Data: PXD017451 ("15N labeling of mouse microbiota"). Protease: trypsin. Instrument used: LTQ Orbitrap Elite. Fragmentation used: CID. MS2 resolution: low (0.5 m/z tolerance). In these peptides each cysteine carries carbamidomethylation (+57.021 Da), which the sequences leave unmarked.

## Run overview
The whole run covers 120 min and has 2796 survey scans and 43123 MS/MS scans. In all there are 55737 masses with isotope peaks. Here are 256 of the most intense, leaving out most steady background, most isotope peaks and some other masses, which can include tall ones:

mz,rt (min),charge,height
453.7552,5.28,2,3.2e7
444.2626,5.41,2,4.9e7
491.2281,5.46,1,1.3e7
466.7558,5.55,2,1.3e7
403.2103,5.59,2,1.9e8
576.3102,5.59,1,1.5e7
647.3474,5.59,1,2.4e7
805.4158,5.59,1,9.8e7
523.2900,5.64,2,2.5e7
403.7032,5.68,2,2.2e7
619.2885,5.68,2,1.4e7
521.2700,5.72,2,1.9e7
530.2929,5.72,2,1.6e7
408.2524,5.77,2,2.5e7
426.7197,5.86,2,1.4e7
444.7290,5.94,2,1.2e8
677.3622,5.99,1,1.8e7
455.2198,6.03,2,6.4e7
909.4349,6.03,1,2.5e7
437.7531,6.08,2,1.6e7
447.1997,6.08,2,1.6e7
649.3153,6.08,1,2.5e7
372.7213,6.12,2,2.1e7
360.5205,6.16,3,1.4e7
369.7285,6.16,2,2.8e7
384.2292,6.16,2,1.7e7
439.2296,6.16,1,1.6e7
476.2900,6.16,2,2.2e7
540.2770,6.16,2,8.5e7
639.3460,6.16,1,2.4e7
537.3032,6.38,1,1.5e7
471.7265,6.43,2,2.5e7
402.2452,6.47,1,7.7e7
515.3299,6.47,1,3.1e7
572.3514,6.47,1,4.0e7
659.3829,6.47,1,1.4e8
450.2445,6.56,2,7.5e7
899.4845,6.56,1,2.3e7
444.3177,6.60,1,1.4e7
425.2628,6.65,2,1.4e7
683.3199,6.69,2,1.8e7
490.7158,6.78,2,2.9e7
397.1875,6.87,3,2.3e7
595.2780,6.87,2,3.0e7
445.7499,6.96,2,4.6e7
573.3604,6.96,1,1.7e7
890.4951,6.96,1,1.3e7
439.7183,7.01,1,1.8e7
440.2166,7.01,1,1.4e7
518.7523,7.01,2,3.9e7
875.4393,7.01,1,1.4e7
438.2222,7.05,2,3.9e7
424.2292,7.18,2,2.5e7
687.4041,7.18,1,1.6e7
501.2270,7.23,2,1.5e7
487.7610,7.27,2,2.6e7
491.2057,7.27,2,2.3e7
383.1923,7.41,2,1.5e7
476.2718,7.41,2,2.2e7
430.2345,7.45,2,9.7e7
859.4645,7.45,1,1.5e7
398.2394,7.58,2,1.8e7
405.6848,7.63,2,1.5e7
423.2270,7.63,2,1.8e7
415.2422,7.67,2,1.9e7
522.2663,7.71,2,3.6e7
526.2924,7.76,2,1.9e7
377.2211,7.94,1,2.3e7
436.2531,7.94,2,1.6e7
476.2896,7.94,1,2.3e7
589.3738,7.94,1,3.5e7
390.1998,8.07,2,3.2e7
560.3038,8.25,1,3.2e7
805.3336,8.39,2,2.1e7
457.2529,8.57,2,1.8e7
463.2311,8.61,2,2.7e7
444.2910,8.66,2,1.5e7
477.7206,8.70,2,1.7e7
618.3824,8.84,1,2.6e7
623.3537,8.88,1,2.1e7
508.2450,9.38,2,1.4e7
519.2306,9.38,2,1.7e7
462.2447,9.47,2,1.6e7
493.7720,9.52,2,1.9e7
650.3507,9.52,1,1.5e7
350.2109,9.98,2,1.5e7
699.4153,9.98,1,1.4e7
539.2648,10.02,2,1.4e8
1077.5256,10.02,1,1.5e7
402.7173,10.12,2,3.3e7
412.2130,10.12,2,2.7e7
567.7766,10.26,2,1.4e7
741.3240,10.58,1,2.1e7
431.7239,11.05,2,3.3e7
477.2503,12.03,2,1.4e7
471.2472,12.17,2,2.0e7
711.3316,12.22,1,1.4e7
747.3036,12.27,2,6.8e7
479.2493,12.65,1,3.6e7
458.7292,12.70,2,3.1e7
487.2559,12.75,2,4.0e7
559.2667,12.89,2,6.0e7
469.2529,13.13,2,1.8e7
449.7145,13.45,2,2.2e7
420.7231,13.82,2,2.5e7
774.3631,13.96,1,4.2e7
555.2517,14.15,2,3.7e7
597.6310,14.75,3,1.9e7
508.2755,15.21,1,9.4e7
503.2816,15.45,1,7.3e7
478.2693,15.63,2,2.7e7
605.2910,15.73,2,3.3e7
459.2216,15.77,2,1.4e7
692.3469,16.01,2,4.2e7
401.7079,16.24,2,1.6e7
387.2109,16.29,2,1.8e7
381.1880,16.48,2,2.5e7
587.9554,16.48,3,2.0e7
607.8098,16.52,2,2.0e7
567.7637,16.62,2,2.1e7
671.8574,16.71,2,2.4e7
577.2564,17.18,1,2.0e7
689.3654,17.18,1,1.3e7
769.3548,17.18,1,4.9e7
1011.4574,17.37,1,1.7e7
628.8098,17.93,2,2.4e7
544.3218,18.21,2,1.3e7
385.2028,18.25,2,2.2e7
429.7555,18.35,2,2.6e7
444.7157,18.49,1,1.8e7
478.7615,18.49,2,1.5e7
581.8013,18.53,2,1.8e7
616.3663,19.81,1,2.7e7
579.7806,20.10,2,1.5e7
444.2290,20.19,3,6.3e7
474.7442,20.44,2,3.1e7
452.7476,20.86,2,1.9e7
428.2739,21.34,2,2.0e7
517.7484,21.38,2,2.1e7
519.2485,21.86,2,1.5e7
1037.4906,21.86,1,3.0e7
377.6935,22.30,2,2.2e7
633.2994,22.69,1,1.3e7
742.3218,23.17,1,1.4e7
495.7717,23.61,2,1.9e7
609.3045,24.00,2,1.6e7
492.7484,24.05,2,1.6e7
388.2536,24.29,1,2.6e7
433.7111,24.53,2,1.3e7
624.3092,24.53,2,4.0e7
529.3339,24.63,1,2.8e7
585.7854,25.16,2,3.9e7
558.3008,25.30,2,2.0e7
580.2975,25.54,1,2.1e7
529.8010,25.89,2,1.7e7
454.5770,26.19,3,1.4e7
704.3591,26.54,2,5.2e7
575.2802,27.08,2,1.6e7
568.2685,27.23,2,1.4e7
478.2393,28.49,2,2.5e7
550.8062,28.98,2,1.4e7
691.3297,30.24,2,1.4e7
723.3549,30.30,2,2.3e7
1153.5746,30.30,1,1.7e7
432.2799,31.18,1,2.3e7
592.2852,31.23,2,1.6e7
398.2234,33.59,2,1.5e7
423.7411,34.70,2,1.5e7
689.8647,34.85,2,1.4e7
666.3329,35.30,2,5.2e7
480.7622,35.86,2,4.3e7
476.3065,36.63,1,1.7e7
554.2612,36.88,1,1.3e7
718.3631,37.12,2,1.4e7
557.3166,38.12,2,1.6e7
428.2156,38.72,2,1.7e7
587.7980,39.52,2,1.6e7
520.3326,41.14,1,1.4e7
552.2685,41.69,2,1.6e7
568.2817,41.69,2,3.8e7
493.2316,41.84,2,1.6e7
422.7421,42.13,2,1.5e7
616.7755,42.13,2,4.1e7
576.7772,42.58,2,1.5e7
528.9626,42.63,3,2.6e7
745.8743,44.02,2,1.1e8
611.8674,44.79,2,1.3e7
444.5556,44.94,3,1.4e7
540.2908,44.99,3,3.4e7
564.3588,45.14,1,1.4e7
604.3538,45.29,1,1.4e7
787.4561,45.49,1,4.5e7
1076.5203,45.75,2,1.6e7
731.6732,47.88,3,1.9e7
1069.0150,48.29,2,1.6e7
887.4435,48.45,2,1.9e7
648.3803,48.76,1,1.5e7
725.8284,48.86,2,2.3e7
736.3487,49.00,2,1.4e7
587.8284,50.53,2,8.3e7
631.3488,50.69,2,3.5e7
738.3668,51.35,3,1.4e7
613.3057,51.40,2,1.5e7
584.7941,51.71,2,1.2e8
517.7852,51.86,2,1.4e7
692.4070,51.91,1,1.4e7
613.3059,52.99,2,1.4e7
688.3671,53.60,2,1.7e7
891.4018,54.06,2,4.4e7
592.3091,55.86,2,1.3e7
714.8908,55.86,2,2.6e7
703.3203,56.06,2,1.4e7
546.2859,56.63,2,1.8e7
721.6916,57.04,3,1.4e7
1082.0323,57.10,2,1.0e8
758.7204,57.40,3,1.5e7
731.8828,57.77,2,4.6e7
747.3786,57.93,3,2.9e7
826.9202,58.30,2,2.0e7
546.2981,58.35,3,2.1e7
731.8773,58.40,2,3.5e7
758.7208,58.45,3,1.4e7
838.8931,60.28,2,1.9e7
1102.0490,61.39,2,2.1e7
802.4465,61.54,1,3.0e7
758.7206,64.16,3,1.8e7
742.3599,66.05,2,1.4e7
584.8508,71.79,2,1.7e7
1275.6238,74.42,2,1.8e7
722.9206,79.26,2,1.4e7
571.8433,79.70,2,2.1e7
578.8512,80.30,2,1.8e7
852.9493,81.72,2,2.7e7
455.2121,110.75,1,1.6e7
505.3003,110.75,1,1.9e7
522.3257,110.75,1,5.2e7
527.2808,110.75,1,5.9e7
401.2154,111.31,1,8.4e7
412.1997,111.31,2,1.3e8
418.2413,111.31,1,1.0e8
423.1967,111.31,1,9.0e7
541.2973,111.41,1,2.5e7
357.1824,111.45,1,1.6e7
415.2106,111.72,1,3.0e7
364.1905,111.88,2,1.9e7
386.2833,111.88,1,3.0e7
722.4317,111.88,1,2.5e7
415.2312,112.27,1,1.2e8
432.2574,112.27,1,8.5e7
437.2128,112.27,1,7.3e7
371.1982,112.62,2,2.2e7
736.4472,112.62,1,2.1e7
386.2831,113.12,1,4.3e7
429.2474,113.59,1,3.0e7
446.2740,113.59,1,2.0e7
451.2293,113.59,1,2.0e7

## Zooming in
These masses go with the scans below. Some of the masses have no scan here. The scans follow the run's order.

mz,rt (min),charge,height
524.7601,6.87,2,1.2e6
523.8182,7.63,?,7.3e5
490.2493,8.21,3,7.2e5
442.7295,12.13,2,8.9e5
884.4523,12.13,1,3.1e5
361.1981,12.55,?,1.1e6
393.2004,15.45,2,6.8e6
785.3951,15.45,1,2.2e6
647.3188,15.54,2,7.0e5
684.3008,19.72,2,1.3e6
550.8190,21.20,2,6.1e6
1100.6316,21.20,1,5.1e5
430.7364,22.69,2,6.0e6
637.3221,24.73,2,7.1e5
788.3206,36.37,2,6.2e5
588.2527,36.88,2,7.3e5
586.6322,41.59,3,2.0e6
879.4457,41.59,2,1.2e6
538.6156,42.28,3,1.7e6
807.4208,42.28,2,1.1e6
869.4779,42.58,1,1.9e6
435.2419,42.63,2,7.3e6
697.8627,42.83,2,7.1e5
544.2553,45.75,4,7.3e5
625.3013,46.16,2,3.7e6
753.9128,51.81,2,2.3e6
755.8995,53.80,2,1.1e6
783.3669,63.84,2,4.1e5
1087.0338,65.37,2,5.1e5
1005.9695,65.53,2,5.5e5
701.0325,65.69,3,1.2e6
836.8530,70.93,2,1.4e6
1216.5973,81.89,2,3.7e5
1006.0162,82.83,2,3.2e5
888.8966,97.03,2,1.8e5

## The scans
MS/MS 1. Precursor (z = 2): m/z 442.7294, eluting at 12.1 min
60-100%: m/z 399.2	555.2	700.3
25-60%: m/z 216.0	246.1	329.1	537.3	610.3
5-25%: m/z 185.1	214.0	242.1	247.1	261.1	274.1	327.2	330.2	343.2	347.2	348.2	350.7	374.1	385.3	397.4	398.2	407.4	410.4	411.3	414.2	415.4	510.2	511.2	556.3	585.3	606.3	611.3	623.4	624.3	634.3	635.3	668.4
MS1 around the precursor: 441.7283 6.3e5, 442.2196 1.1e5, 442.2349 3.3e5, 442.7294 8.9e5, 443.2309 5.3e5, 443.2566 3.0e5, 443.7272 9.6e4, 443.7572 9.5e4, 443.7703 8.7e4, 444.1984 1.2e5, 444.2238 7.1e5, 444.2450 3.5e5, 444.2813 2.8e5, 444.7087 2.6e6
Match: SPYYINK [99%]
Annotated peaks: y2 261.1, y3 374.1, y4 537.3, y5 700.3, y5++ 350.7, y6++ 399.2, b2 185.1, b3 348.2, b4 511.2, b5-H2O 606.3

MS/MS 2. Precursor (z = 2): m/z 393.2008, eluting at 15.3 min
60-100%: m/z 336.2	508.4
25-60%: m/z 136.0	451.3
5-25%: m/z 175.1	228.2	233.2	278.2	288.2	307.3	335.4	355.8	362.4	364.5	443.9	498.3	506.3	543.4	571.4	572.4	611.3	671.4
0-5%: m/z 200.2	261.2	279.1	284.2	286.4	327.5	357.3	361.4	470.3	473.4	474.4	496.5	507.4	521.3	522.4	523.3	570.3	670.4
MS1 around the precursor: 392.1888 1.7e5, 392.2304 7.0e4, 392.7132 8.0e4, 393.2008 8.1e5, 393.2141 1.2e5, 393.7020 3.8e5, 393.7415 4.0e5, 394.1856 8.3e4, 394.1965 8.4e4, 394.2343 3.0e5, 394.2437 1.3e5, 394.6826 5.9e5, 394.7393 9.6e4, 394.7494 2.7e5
Match: GGYGYIR [99%]
Annotated peaks: y1 175.1, y2 288.2, y3 451.3, y4 508.4, y5 671.4, y5++ 336.2, b3 278.2, b4 335.4, b5 498.3, b6 611.3, a5 470.3, Y immonium 136.0

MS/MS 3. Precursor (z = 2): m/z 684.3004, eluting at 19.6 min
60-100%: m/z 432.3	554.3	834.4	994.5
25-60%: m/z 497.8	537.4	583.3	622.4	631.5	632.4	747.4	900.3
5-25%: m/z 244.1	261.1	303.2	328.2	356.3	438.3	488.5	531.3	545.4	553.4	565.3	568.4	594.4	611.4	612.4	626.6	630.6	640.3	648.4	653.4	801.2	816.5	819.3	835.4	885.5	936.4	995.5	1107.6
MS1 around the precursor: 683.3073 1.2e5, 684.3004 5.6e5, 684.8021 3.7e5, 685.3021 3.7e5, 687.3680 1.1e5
Match: EMICSDTVEQR [99%]
Annotated peaks: y2 303.2, y3 432.3, y4 531.3, y5 632.4, y6 747.4, y7 834.4, y8 994.5, y8++ 497.8, y9 1107.6, y9++ 554.3, b2 261.1, b8 936.4, y7-H2O 816.5, b2-NH3 244.1, b3-H2O 356.3, b7-H2O 819.3, y7 M+1 835.4, y8 M+1 995.5

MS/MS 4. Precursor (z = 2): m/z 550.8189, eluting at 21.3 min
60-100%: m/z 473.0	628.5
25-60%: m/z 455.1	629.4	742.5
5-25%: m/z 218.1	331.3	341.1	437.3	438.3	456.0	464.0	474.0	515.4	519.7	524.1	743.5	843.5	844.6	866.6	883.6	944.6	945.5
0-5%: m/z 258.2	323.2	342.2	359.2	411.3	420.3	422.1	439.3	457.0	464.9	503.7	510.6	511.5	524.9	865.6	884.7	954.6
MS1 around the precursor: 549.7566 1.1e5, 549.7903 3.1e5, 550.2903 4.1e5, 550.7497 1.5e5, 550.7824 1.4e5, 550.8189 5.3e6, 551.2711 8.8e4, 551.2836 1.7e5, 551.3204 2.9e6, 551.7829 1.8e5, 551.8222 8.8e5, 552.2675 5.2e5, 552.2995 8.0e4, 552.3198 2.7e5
Match: GVTTNPSLIAK [99%]
Annotated peaks: y2 218.1, y6 628.5, y7 742.5, y8 843.5, y9 944.6, y9++ 473.0, b3 258.2, b4 359.2, b9 883.6, b10 954.6, y9-H2O++ 464.0, b4-H2O 341.1, b9-H2O 865.6, b9-NH3 866.6, y6 M+1 629.4, y7 M+1 743.5, y8 M+1 844.6, b9 M+1 884.7, y9 M+1 945.5

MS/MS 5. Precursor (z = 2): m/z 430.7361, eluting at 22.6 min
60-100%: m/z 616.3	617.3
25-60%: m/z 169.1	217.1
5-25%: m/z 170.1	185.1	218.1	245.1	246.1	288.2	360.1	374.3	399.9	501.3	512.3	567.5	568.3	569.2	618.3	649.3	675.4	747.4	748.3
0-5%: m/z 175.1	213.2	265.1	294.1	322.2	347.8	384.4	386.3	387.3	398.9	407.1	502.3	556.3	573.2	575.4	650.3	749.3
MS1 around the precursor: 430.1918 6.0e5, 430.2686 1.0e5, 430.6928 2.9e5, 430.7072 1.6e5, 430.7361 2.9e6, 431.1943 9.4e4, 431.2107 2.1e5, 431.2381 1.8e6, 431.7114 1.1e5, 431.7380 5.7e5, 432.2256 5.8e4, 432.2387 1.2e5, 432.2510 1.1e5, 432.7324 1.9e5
Match: IMDNVLR [50%]; IMDNVIR [50%]
Mass alone cannot separate the I and L versions.
Annotated peaks (top candidate): y1 175.1, y2 288.2, y3 387.3, y4 501.3, y5 616.3, y6 747.4, y6++ 374.3, b2 245.1, b3 360.1, b5 573.2, b5-NH3 556.3, a2 217.1

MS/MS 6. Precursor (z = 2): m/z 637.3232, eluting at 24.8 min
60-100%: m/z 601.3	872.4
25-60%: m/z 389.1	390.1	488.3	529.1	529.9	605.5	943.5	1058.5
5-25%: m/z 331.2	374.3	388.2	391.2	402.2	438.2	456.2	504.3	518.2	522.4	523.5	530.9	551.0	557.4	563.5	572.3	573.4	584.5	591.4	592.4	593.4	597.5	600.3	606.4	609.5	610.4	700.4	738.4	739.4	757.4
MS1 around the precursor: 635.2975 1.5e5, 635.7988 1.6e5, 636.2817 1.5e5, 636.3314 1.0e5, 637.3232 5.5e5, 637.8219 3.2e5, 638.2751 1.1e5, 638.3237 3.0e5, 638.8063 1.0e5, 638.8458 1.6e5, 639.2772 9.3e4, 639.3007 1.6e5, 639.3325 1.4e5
Match: TNDAN[Deamidated]GVINNLK [99%]
Annotated peaks: y3 374.3, y4 488.3, y5 601.3, y6 700.4, y7 757.4, y8 872.4, y9 943.5, y10 1058.5, b3 331.2, b4 402.2

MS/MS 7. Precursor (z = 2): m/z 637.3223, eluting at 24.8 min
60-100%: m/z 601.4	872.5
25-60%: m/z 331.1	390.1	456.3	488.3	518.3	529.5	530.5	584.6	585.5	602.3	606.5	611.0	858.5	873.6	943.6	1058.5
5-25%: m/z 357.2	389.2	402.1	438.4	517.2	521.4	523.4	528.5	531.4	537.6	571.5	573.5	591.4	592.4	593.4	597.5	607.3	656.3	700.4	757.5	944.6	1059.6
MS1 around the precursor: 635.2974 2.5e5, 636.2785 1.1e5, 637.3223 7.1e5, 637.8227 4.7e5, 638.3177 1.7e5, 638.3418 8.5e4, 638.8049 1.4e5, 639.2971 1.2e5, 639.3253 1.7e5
Same precursor as scan 6 and at about the same time. Shared peaks include that scan's b4, y4, y5, y6, y7, y8, y9 and y10.
Match: TNDAN[Deamidated]GVINNLK [99%]
Annotated peaks: y4 488.3, y5 601.4, y6 700.4, y7 757.5, y8 872.5, y9 943.6, y10 1058.5, b3 331.1, b4 402.1, b5 517.2, y3-NH3 357.2, b7-NH3 656.3, y5 M+1 602.3, y8 M+1 873.6, y9 M+1 944.6, y10 M+1 1059.6

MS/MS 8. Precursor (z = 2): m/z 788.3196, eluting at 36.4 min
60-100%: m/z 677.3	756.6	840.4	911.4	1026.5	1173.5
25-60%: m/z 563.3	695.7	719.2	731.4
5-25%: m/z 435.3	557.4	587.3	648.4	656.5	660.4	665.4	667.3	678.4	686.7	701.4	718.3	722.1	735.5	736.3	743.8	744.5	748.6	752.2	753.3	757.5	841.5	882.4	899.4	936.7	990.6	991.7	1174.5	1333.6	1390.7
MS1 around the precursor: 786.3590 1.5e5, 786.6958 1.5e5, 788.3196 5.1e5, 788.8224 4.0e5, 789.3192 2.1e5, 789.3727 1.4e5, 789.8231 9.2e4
Match: NAGCFDAYNQEMR [99%]
Annotated peaks: y3 435.3, y4 563.3, y5 677.3, y6 840.4, y7 911.4, y8 1026.5, y9 1173.5, y9++ 587.3, y10 1333.6, y10++ 667.3, y11 1390.7, y11++ 695.7, y12++ 731.4, b6 665.4, b7 736.3, b8 899.4, y5-NH3 660.4, b7-H2O 718.3, b7-NH3 719.2, b8-NH3 882.4, y5 M+1 678.4, y6 M+1 841.5, y9 M+1 1174.5

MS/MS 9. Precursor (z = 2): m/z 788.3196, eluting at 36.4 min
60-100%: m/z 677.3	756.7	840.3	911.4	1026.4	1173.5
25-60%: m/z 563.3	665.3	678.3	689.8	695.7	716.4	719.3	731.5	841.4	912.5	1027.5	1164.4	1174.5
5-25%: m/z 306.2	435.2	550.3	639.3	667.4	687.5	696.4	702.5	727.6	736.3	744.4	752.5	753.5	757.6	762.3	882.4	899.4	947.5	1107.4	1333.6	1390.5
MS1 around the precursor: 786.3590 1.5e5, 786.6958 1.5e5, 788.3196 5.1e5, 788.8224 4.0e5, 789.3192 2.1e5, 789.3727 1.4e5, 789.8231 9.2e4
Same precursor as scan 8 and at about the same time. Recurring here: scan 8's y7, y8, y9, y10, y10++, y11, y11++ and y12++.
Match: NAGCFDAYNQEMR [99%]
Annotated peaks: y2 306.2, y3 435.2, y4 563.3, y5 677.3, y6 840.3, y7 911.4, y8 1026.4, y9 1173.5, y10 1333.6, y10++ 667.4, y11 1390.5, y11++ 695.7, y12++ 731.5, b5 550.3, b6 665.3, b7 736.3, b8 899.4, b7-NH3 719.3, b8-NH3 882.4, y5 M+1 678.3, y6 M+1 841.4, y7 M+1 912.5, y8 M+1 1027.5, y9 M+1 1174.5

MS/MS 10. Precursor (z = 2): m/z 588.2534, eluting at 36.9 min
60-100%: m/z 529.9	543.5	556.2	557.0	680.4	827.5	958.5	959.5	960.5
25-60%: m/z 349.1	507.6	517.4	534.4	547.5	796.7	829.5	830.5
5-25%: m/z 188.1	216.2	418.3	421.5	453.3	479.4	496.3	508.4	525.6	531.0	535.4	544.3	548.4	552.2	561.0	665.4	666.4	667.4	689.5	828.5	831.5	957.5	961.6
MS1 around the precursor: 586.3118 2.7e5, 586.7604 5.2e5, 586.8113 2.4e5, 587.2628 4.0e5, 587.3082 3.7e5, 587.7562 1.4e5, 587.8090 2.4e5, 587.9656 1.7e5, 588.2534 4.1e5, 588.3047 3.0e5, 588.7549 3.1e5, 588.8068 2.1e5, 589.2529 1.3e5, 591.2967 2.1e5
Match: CGMFYVNER [99%]
Annotated peaks: y3 418.3, y4 517.4, y5 680.4, y6 827.5, y7 958.5, b3 349.1, b4 496.3, y6 M+1 828.5

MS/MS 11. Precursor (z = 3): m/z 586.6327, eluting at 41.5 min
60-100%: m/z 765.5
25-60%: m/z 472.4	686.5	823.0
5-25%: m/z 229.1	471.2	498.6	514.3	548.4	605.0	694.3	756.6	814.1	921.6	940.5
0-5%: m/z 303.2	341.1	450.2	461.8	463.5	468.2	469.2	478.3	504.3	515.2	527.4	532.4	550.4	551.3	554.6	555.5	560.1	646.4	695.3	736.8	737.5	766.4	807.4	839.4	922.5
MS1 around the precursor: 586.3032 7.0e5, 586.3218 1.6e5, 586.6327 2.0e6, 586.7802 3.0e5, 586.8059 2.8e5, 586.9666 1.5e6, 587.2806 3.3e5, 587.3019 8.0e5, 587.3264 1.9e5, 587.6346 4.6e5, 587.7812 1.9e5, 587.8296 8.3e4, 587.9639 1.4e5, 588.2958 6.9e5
Match: IDGTYIVNLQNDQHK [99%]
Annotated peaks: y4 527.4, y9++ 548.4, y10++ 605.0, y11++ 686.5, y12++ 736.8, y13++ 765.5, y14++ 823.0, b2 229.1, y13-H2O++ 756.6, y14-H2O++ 814.1

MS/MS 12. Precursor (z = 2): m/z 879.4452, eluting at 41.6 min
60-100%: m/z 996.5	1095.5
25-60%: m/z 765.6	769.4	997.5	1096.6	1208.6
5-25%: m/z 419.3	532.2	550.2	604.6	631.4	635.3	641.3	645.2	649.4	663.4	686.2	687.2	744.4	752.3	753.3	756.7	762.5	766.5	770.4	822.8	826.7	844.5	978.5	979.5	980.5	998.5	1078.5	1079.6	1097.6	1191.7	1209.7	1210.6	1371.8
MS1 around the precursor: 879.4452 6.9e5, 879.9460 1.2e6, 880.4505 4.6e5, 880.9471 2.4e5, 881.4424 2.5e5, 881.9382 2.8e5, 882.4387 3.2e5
Match: IDGTYIVNLQNDQHK [99%]
Annotated peaks: y5 641.3, y6 769.4, y8 996.5, y9 1095.5, y10 1208.6, y11 1371.8, y13++ 765.6, b5 550.2, b6 663.4, b7 762.5, y6-NH3 752.3, y8-H2O 978.5, y8-NH3 979.5, y9-NH3 1078.5, y10-NH3 1191.7, b5-H2O 532.2, b7-H2O 744.4, a6 635.3, y6-NH3 M+1 753.3, y6 M+1 770.4, y8-NH3 M+1 980.5, y8 M+1 997.5, y9-NH3 M+1 1079.6, y9 M+1 1096.6, y10 M+1 1209.7

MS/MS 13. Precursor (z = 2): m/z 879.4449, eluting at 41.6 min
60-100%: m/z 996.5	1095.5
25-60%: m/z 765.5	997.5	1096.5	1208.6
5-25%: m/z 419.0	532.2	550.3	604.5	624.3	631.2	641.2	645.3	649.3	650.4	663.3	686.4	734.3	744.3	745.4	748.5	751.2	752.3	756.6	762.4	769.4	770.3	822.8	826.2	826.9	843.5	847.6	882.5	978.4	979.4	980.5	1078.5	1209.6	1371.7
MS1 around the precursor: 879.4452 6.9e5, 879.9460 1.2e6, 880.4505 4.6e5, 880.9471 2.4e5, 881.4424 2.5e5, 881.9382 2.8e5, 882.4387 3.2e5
The same precursor as scan 12 and at about the same time. The peaks in common include scan 12's b7, y5, y6, y8, y9, y10, y11 and y13++.
Match: IDGTYIVNLQNDQHK [99%]
Annotated peaks: y5 641.2, y6 769.4, y7 882.5, y8 996.5, y9 1095.5, y10 1208.6, y11 1371.7, y11++ 686.4, y13++ 765.5, y14++ 822.8, b5 550.3, b6 663.3, b7 762.4, y5-NH3 624.3, y6-H2O 751.2, y6-NH3 752.3, y8-H2O 978.4, y8-NH3 979.4, y9-NH3 1078.5, b5-H2O 532.2, b6-H2O 645.3, b7-H2O 744.3, a7 734.3, y6 M+1 770.3, y8-NH3 M+1 980.5, y8 M+1 997.5, y9 M+1 1096.5, y10 M+1 1209.6

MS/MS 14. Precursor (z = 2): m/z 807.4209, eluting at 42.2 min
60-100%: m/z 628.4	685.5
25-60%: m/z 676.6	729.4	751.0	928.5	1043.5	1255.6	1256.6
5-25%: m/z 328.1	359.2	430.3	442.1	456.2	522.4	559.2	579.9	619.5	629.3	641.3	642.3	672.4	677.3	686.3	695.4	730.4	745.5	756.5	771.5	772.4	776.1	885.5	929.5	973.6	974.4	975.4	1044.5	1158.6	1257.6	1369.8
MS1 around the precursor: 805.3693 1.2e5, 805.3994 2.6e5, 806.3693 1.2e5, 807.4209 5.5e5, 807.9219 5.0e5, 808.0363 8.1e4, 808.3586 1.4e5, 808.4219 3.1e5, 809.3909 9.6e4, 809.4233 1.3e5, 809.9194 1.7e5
Match: IMNPDDKAGLEAALR [99%]
Annotated peaks: y4 430.3, y5 559.2, y6 672.4, y7 729.4, y9 928.5, y10 1043.5, y10++ 522.4, y11 1158.6, y11++ 579.9, y12 1255.6, y13 1369.8, y13++ 685.5, y14++ 751.0, b4 456.2, b6 686.3, b8 885.5, y13-H2O++ 676.6, y12-H2O++ or b12-H2O++ 619.5, y12++ or b12++ 628.4, y7 M+1 730.4, y9 M+1 929.5, y10 M+1 1044.5, y12 M+1 1256.6

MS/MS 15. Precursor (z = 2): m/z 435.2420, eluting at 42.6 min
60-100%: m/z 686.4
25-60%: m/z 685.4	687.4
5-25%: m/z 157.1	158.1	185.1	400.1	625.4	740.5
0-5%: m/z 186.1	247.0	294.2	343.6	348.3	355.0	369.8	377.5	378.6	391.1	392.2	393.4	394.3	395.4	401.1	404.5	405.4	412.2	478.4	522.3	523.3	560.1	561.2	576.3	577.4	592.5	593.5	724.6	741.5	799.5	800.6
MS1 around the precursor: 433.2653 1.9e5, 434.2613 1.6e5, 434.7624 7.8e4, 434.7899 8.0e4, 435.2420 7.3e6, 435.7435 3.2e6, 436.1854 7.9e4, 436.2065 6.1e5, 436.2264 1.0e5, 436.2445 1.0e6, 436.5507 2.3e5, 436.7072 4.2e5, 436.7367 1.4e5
Match: ALYEVFK [98%]
Annotated peaks: y2 294.2, y4 522.3, y5 685.4, b2 185.1, b3 348.3, b5 576.3, a2 157.1

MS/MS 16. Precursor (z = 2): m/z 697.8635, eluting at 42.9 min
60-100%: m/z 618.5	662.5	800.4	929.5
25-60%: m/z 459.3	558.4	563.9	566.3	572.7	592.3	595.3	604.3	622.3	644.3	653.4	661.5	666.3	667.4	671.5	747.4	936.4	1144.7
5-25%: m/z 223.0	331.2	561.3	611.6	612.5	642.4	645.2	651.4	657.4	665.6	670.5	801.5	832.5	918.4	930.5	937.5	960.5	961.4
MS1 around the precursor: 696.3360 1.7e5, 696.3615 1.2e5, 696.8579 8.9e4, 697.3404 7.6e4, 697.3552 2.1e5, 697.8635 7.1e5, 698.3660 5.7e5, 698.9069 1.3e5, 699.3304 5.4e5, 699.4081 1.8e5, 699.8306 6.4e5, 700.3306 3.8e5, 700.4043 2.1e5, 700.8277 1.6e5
Match: SYSQEDLIQIAK [99%]
Annotated peaks: y3 331.2, y4 459.3, y7 800.4, y8 929.5, y10 1144.7, y10++ 572.7, b5 595.3, b8 936.4, b8-H2O 918.4, a2 223.0, y7 M+1 801.5, y8 M+1 930.5, b8 M+1 937.5

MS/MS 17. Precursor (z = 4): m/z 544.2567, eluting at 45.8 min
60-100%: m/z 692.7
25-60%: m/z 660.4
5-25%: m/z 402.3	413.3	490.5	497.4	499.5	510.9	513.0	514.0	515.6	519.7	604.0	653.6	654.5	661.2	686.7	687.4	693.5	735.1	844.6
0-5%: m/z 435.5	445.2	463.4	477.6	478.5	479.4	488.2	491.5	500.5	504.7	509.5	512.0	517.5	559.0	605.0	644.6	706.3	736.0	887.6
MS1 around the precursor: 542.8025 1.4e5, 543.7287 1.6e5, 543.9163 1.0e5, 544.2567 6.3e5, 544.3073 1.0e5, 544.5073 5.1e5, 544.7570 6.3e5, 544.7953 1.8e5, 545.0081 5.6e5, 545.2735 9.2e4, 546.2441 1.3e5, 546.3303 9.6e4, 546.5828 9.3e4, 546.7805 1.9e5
Match: unknown

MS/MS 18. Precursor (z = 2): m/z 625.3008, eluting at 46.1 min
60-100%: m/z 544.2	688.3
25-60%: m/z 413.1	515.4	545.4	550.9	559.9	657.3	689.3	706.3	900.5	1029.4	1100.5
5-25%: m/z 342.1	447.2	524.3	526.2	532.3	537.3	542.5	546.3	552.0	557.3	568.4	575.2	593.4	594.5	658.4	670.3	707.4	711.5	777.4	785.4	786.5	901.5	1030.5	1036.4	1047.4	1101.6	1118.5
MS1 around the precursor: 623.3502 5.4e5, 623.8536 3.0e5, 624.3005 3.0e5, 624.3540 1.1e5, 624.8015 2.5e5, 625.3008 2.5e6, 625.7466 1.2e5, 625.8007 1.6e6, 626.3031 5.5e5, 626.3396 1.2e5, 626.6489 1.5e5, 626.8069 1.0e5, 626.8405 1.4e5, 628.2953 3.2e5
Match: EGYDKLPDEAL [99%]
Annotated peaks: y5 544.2, y6 657.3, y8 900.5, y9++ 532.3, b5 593.4, b6 706.3, b9 1047.4, b9++ 524.3, b10 1118.5, b10++ 559.9, y5-H2O 526.2, b5-H2O 575.2, b6-H2O 688.3, b9-H2O 1029.4, b10-H2O 1100.5, b4-H2O or y4 447.2, y7 or b7-H2O 785.4, y5 M+1 545.4, b5 M+1 594.5, y6 M+1 658.4, b6-H2O M+1 689.3, b6 M+1 707.4, y8 M+1 901.5, b9-H2O M+1 1030.5, b10-H2O M+1 1101.6

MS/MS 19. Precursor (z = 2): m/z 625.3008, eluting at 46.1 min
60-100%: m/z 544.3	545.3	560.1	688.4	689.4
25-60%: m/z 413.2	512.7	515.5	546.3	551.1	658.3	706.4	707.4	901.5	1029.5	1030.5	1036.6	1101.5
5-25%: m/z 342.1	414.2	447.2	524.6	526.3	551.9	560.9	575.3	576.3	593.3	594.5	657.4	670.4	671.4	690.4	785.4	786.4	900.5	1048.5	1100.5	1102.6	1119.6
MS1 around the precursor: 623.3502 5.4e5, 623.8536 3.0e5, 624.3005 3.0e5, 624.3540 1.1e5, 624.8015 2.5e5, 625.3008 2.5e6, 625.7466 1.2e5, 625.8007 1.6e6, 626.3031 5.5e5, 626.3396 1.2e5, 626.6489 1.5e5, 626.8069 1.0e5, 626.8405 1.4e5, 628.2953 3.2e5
The same precursor as scan 18 and at about the same time. Recurring here: that scan's b5, b6, b10++, y5 and y6.
Match: EGYDKLPDEAL [99%]
Annotated peaks: y5 544.3, y6 657.4, b5 593.3, b6 706.4, b10++ 560.1, y5-H2O 526.3, b5-H2O 575.3, b6-H2O 688.4, b7-NH3 786.4, b8-NH3 901.5, b9-H2O 1029.5, b10-H2O 1100.5, y4 or b4-H2O 447.2, y7 or b7-H2O 785.4, y8 or b8-H2O 900.5

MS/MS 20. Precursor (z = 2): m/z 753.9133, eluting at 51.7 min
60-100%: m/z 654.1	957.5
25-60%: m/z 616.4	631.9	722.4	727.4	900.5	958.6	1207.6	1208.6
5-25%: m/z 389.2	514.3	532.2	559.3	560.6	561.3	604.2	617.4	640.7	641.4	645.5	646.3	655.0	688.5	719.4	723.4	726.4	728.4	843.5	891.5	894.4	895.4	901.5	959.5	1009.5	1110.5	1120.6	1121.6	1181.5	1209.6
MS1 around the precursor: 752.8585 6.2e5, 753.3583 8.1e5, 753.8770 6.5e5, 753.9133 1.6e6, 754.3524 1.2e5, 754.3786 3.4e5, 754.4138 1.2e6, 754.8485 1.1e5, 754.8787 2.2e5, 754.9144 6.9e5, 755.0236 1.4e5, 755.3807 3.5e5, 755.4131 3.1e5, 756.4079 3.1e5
Match: SIVSYGGVQGGLLEK [99%]
Annotated peaks: y3 389.2, y5 559.3, y6 616.4, y8 843.5, y9 900.5, y10 957.5, y11 1120.6, y12 1207.6, y13++ 654.1, b9 891.5, y7-H2O 726.4, y7-NH3 727.4, b5-H2O 532.2, b7-H2O 646.3, y6 M+1 617.4, y7-NH3 M+1 728.4, y9 M+1 901.5, y10 M+1 958.6, y11 M+1 1121.6, y12 M+1 1208.6

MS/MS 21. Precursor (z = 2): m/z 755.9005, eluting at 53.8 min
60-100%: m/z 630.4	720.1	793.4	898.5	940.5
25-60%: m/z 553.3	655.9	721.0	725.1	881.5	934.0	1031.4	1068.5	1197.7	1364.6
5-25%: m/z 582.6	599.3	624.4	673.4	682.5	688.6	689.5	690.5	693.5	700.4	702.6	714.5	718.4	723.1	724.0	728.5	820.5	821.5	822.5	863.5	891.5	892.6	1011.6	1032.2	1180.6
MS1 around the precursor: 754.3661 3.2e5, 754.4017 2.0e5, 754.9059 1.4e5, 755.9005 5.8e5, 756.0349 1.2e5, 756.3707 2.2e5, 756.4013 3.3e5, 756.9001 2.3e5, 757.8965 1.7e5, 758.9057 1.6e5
Match: SIIEGAFYGNNVVK [99%]
Annotated peaks: y6 630.4, y7 793.4, y8 940.5, y9 1011.6, y10 1068.5, y11 1197.7, y11++ 599.3, y12++ 655.9, b7 718.4, b8 881.5, b13 1364.6, y11-NH3 1180.6, b6-H2O 553.3, b7-H2O 700.4, b8-H2O 863.5

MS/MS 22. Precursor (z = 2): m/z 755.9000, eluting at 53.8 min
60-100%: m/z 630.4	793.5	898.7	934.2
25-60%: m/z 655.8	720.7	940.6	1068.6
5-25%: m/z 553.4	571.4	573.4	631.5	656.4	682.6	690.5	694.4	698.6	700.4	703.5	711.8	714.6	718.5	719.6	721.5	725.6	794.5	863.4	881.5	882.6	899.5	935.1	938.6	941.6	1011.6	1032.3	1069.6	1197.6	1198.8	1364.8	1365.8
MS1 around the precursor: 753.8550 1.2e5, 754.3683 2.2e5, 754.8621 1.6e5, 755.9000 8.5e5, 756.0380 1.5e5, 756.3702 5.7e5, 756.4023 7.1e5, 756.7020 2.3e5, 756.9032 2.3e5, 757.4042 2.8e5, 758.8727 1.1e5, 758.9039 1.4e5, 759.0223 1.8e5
The same precursor as scan 21 and at about the same time. The peaks in common include scan 21's b13, y6, y7, y8, y9, y10, y11 and y12++.
Match: SIIEGAFYGNNVVK [99%]
Annotated peaks: y5 573.4, y6 630.4, y7 793.5, y8 940.6, y9 1011.6, y10 1068.6, y11 1197.6, y12++ 655.8, b6 571.4, b7 718.5, b8 881.5, b9 938.6, b13 1364.8, b6-H2O 553.4, b7-H2O 700.4, a7 690.5, y6 M+1 631.5, y7 M+1 794.5, b8 M+1 882.6, y8 M+1 941.6, y10 M+1 1069.6, y11 M+1 1198.8, b13 M+1 1365.8

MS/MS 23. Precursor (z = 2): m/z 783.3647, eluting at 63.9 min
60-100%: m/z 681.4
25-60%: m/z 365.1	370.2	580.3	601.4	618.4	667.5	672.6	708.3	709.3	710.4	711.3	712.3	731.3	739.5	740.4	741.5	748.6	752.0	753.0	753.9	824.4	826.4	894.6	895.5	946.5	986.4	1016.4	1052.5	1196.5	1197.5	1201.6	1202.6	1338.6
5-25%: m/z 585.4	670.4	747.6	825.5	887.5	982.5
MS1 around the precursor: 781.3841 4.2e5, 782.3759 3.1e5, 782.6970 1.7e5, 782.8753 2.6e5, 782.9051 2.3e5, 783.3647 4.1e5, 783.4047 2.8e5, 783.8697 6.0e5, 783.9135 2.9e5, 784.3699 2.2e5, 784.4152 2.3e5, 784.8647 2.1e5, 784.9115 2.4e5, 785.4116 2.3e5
Match: KIQPICFENACW [99%]
Annotated peaks: y2 365.1, y6 826.4, y7 986.4, y9 1196.5, b3 370.2, b5 580.3, b6 740.4, b7 887.5, b8 1016.4, b10 1201.6, b10++ 601.4, b11++ 681.4, y9 M+1 1197.5, b10 M+1 1202.6

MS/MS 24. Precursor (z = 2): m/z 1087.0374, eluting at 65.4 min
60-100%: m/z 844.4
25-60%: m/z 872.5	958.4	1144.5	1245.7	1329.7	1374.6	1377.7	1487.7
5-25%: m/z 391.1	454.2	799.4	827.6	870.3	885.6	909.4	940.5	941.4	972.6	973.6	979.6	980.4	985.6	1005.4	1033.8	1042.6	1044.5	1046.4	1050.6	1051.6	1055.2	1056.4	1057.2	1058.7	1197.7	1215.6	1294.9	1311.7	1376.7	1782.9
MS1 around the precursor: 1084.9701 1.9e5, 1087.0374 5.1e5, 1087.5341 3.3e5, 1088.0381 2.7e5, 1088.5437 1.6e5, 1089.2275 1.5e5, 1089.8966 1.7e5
Match: IESEGGLIETWNPNNKPFQ [90%]
Annotated peaks: y3 391.1, y7 844.4, y8 958.4, y9 1144.5, y10 1245.7, y11 1374.6, y12 1487.7, b8 799.4, b11 1215.6, b12 1329.7, b16 1782.9, y8-H2O 940.5, b12-H2O 1311.7

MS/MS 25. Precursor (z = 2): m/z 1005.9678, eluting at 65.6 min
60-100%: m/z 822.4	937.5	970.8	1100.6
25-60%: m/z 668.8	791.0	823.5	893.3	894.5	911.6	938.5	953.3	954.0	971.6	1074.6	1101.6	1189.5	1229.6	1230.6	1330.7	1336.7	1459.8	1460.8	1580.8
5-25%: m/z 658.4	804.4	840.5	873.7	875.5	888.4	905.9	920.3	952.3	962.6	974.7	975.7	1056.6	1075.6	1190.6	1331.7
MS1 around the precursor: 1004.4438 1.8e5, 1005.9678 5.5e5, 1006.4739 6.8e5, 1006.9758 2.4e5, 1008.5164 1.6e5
Match: GFTFVETEYDPYTNTVK [90%]
Annotated peaks: y7 822.4, y8 937.5, y9 1100.6, y10 1229.6, y11 1330.7, y12 1459.8, b8 911.6, b9 1074.6, b10 1189.5, y7-H2O 804.4, b9-H2O 1056.6, y7 M+1 823.5, y8 M+1 938.5, b9 M+1 1075.6, y9 M+1 1101.6, b10 M+1 1190.6, y10 M+1 1230.6, y11 M+1 1331.7, y12 M+1 1460.8

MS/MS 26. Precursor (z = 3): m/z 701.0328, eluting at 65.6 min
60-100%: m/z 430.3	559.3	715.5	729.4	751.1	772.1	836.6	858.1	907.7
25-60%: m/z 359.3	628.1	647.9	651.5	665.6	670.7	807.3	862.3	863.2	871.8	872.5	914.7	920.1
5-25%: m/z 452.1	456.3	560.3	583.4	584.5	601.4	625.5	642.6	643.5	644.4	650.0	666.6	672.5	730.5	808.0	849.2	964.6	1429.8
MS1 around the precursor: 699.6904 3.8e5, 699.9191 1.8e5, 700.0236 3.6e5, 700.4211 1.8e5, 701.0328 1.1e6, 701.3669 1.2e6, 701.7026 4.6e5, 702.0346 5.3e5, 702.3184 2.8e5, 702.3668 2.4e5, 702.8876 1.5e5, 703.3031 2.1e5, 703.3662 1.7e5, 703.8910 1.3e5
Match: VPYLAGAPLGDAGSAAMEAALR [90%]
Annotated peaks: y3 359.3, y4 430.3, y5 559.3, y15 1429.8, y15++ 715.5, y16++ 751.1, b6 601.4, b7 672.5, b15++ 670.7, b17++ 772.1, b18++ 836.6, b20++ 907.7, a7 644.4, y19++ or b19++ 871.8, y5 M+1 560.3

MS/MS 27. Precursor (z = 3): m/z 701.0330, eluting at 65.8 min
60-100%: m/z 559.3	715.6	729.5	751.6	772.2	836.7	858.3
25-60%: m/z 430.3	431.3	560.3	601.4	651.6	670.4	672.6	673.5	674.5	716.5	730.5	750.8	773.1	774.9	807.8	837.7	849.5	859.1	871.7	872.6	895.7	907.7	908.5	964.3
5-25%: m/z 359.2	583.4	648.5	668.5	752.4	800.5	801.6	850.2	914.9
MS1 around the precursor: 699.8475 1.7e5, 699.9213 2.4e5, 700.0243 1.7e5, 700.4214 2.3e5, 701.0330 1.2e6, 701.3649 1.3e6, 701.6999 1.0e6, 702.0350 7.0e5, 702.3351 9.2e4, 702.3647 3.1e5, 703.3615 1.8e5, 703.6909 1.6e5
Same precursor as scan 26 and at about the same time. Shared peaks include scan 26's b17++, b18++, b20++, y3, y4, y5, y15++ and y16++.
Match: VPYLAGAPLGDAGSAAMEAALR [90%]
Annotated peaks: y3 359.2, y4 430.3, y5 559.3, y15++ 715.6, y16++ 750.8, b6 601.4, b7 672.6, b17++ 772.2, b18++ 836.7, b20++ 907.7, b21++ 964.3, y19++ or b19++ 871.7

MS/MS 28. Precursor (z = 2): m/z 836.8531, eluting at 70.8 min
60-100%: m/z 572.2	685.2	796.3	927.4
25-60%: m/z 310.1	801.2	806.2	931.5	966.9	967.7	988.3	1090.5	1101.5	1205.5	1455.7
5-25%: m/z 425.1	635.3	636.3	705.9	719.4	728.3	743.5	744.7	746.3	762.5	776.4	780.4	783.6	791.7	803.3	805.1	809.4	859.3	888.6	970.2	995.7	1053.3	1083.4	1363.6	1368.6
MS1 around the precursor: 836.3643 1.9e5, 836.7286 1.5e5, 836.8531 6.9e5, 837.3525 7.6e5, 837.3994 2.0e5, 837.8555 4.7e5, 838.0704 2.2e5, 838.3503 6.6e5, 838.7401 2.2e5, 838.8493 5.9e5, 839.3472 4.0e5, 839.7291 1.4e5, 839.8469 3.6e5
Match: GCSYDYIEIFDGPH [99%]
Annotated peaks: y3 310.1, y4 425.1, y5 572.2, y6 685.2, y8 927.4, y9 1090.5, y10 1205.5, y11 1368.6, y12 1455.7, b6 746.3, b7 859.3, b8 988.3, b9 1101.5, b11 1363.6, y12-H2O++ 719.4, b6-H2O 728.3, b9-H2O 1083.4

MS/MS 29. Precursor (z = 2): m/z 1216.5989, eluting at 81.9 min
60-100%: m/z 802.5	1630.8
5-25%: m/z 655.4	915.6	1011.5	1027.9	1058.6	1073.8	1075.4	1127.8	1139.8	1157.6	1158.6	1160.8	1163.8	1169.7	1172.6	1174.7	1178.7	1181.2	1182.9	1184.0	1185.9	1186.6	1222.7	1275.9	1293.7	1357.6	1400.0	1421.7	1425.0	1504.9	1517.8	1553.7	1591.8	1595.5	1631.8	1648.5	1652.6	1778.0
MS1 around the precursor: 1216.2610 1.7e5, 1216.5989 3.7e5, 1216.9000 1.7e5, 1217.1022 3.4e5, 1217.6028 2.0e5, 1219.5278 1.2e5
Match: AADAAAAIGEGLQAFCIPGSVADTR [90%]
Annotated peaks: y8 802.5, y9 915.6, y10 1075.4, y11 1222.7, y12 1293.7, y13 1421.7, y15 1591.8, y17 1778.0, y24++ 1181.2, b8 655.4, b12 1011.5, b13 1139.8, b15 1357.6, b16 1517.8, b17 1630.8, y10-NH3 1058.6, b17 M+1 1631.8

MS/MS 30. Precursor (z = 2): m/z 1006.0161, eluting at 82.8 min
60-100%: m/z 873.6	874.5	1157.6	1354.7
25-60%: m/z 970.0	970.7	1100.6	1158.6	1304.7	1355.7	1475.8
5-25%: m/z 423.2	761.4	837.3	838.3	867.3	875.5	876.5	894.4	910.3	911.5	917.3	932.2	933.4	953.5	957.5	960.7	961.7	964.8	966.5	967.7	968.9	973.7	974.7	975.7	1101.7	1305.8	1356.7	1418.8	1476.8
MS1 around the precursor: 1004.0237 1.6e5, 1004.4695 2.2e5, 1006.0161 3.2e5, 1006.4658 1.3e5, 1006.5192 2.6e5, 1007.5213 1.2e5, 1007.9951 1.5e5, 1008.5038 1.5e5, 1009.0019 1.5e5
Match: CVYLGNFGPEISETLLAK [99%]
Annotated peaks: y7 761.4, y8 874.5, y10 1100.6, y11 1157.6, y12 1304.7, y13 1418.8, y14 1475.8, y16++ 876.5, b3 423.2, b7-NH3 837.3, b8-NH3 894.4, y8 M+1 875.5, y10 M+1 1101.7, y11 M+1 1158.6, y12 M+1 1305.8, y14 M+1 1476.8

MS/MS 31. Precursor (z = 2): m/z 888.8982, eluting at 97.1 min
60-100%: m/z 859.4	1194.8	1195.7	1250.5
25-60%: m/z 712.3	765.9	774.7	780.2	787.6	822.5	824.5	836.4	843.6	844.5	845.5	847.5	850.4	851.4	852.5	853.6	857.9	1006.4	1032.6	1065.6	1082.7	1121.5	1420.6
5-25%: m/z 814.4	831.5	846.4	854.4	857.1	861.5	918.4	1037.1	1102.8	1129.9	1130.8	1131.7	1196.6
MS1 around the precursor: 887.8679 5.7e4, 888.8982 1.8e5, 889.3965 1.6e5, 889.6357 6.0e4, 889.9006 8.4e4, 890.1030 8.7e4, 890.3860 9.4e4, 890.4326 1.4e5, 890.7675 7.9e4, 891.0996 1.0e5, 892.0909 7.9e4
Match: DIQGLEDFFGDMDFK [90%]
Annotated peaks: y6 712.3, y7 859.4, y8 1006.4, y9 1121.5, y10 1250.5, y12 1420.6, y13++ 774.7, y14++ 831.5, b8 918.4, b9 1065.6

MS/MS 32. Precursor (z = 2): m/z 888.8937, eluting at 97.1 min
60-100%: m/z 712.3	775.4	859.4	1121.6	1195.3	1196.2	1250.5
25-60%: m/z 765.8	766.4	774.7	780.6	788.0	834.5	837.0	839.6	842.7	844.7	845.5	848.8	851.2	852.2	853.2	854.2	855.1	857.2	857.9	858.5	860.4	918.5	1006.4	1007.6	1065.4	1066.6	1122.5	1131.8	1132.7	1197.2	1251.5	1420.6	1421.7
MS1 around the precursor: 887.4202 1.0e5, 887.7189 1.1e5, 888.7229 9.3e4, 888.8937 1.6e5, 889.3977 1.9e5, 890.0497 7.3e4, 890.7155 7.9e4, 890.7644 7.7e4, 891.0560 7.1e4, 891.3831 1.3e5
Same precursor as scan 31 and at about the same time. Shared peaks include that scan's b8, b9, y6, y7, y8, y9, y10 and y12.
Match: DIQGLEDFFGDMDFK [99%]
Annotated peaks: y6 712.3, y7 859.4, y8 1006.4, y9 1121.6, y10 1250.5, y12 1420.6, b8 918.5, b9 1065.4, y7 M+1 860.4, y8 M+1 1007.6, y10 M+1 1251.5, y12 M+1 1421.7

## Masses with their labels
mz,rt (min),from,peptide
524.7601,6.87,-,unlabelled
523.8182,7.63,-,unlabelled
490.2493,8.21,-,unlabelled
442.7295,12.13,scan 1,SPYYINK
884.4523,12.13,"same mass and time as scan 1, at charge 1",SPYYINK
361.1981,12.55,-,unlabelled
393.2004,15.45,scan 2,GGYGYIR
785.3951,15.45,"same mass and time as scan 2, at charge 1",GGYGYIR
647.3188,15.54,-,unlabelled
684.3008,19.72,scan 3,EMICSDTVEQR
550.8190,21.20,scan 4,GVTTNPSLIAK
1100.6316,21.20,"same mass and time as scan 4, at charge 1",GVTTNPSLIAK
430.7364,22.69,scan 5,IMDNVLR (I or L uncertain)
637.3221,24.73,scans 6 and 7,TNDAN[Deamidated]GVINNLK
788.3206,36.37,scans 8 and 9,NAGCFDAYNQEMR
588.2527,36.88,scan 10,CGMFYVNER
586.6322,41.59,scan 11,IDGTYIVNLQNDQHK
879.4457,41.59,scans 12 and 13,IDGTYIVNLQNDQHK
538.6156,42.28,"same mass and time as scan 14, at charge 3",IMNPDDKAGLEAALR
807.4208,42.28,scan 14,IMNPDDKAGLEAALR
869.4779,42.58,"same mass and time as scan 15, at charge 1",ALYEVFK
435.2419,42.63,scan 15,ALYEVFK
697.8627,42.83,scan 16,SYSQEDLIQIAK
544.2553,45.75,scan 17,unlabelled
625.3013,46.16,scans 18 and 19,EGYDKLPDEAL
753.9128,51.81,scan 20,SIVSYGGVQGGLLEK
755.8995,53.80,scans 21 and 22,SIIEGAFYGNNVVK
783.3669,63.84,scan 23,KIQPICFENACW
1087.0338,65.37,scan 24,IESEGGLIETWNPNNKPFQ
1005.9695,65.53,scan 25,GFTFVETEYDPYTNTVK
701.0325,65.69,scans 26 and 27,VPYLAGAPLGDAGSAAMEAALR
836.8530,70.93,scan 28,GCSYDYIEIFDGPH
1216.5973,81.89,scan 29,AADAAAAIGEGLQAFCIPGSVADTR
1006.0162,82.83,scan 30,CVYLGNFGPEISETLLAK
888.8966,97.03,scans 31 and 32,DIQGLEDFFGDMDFK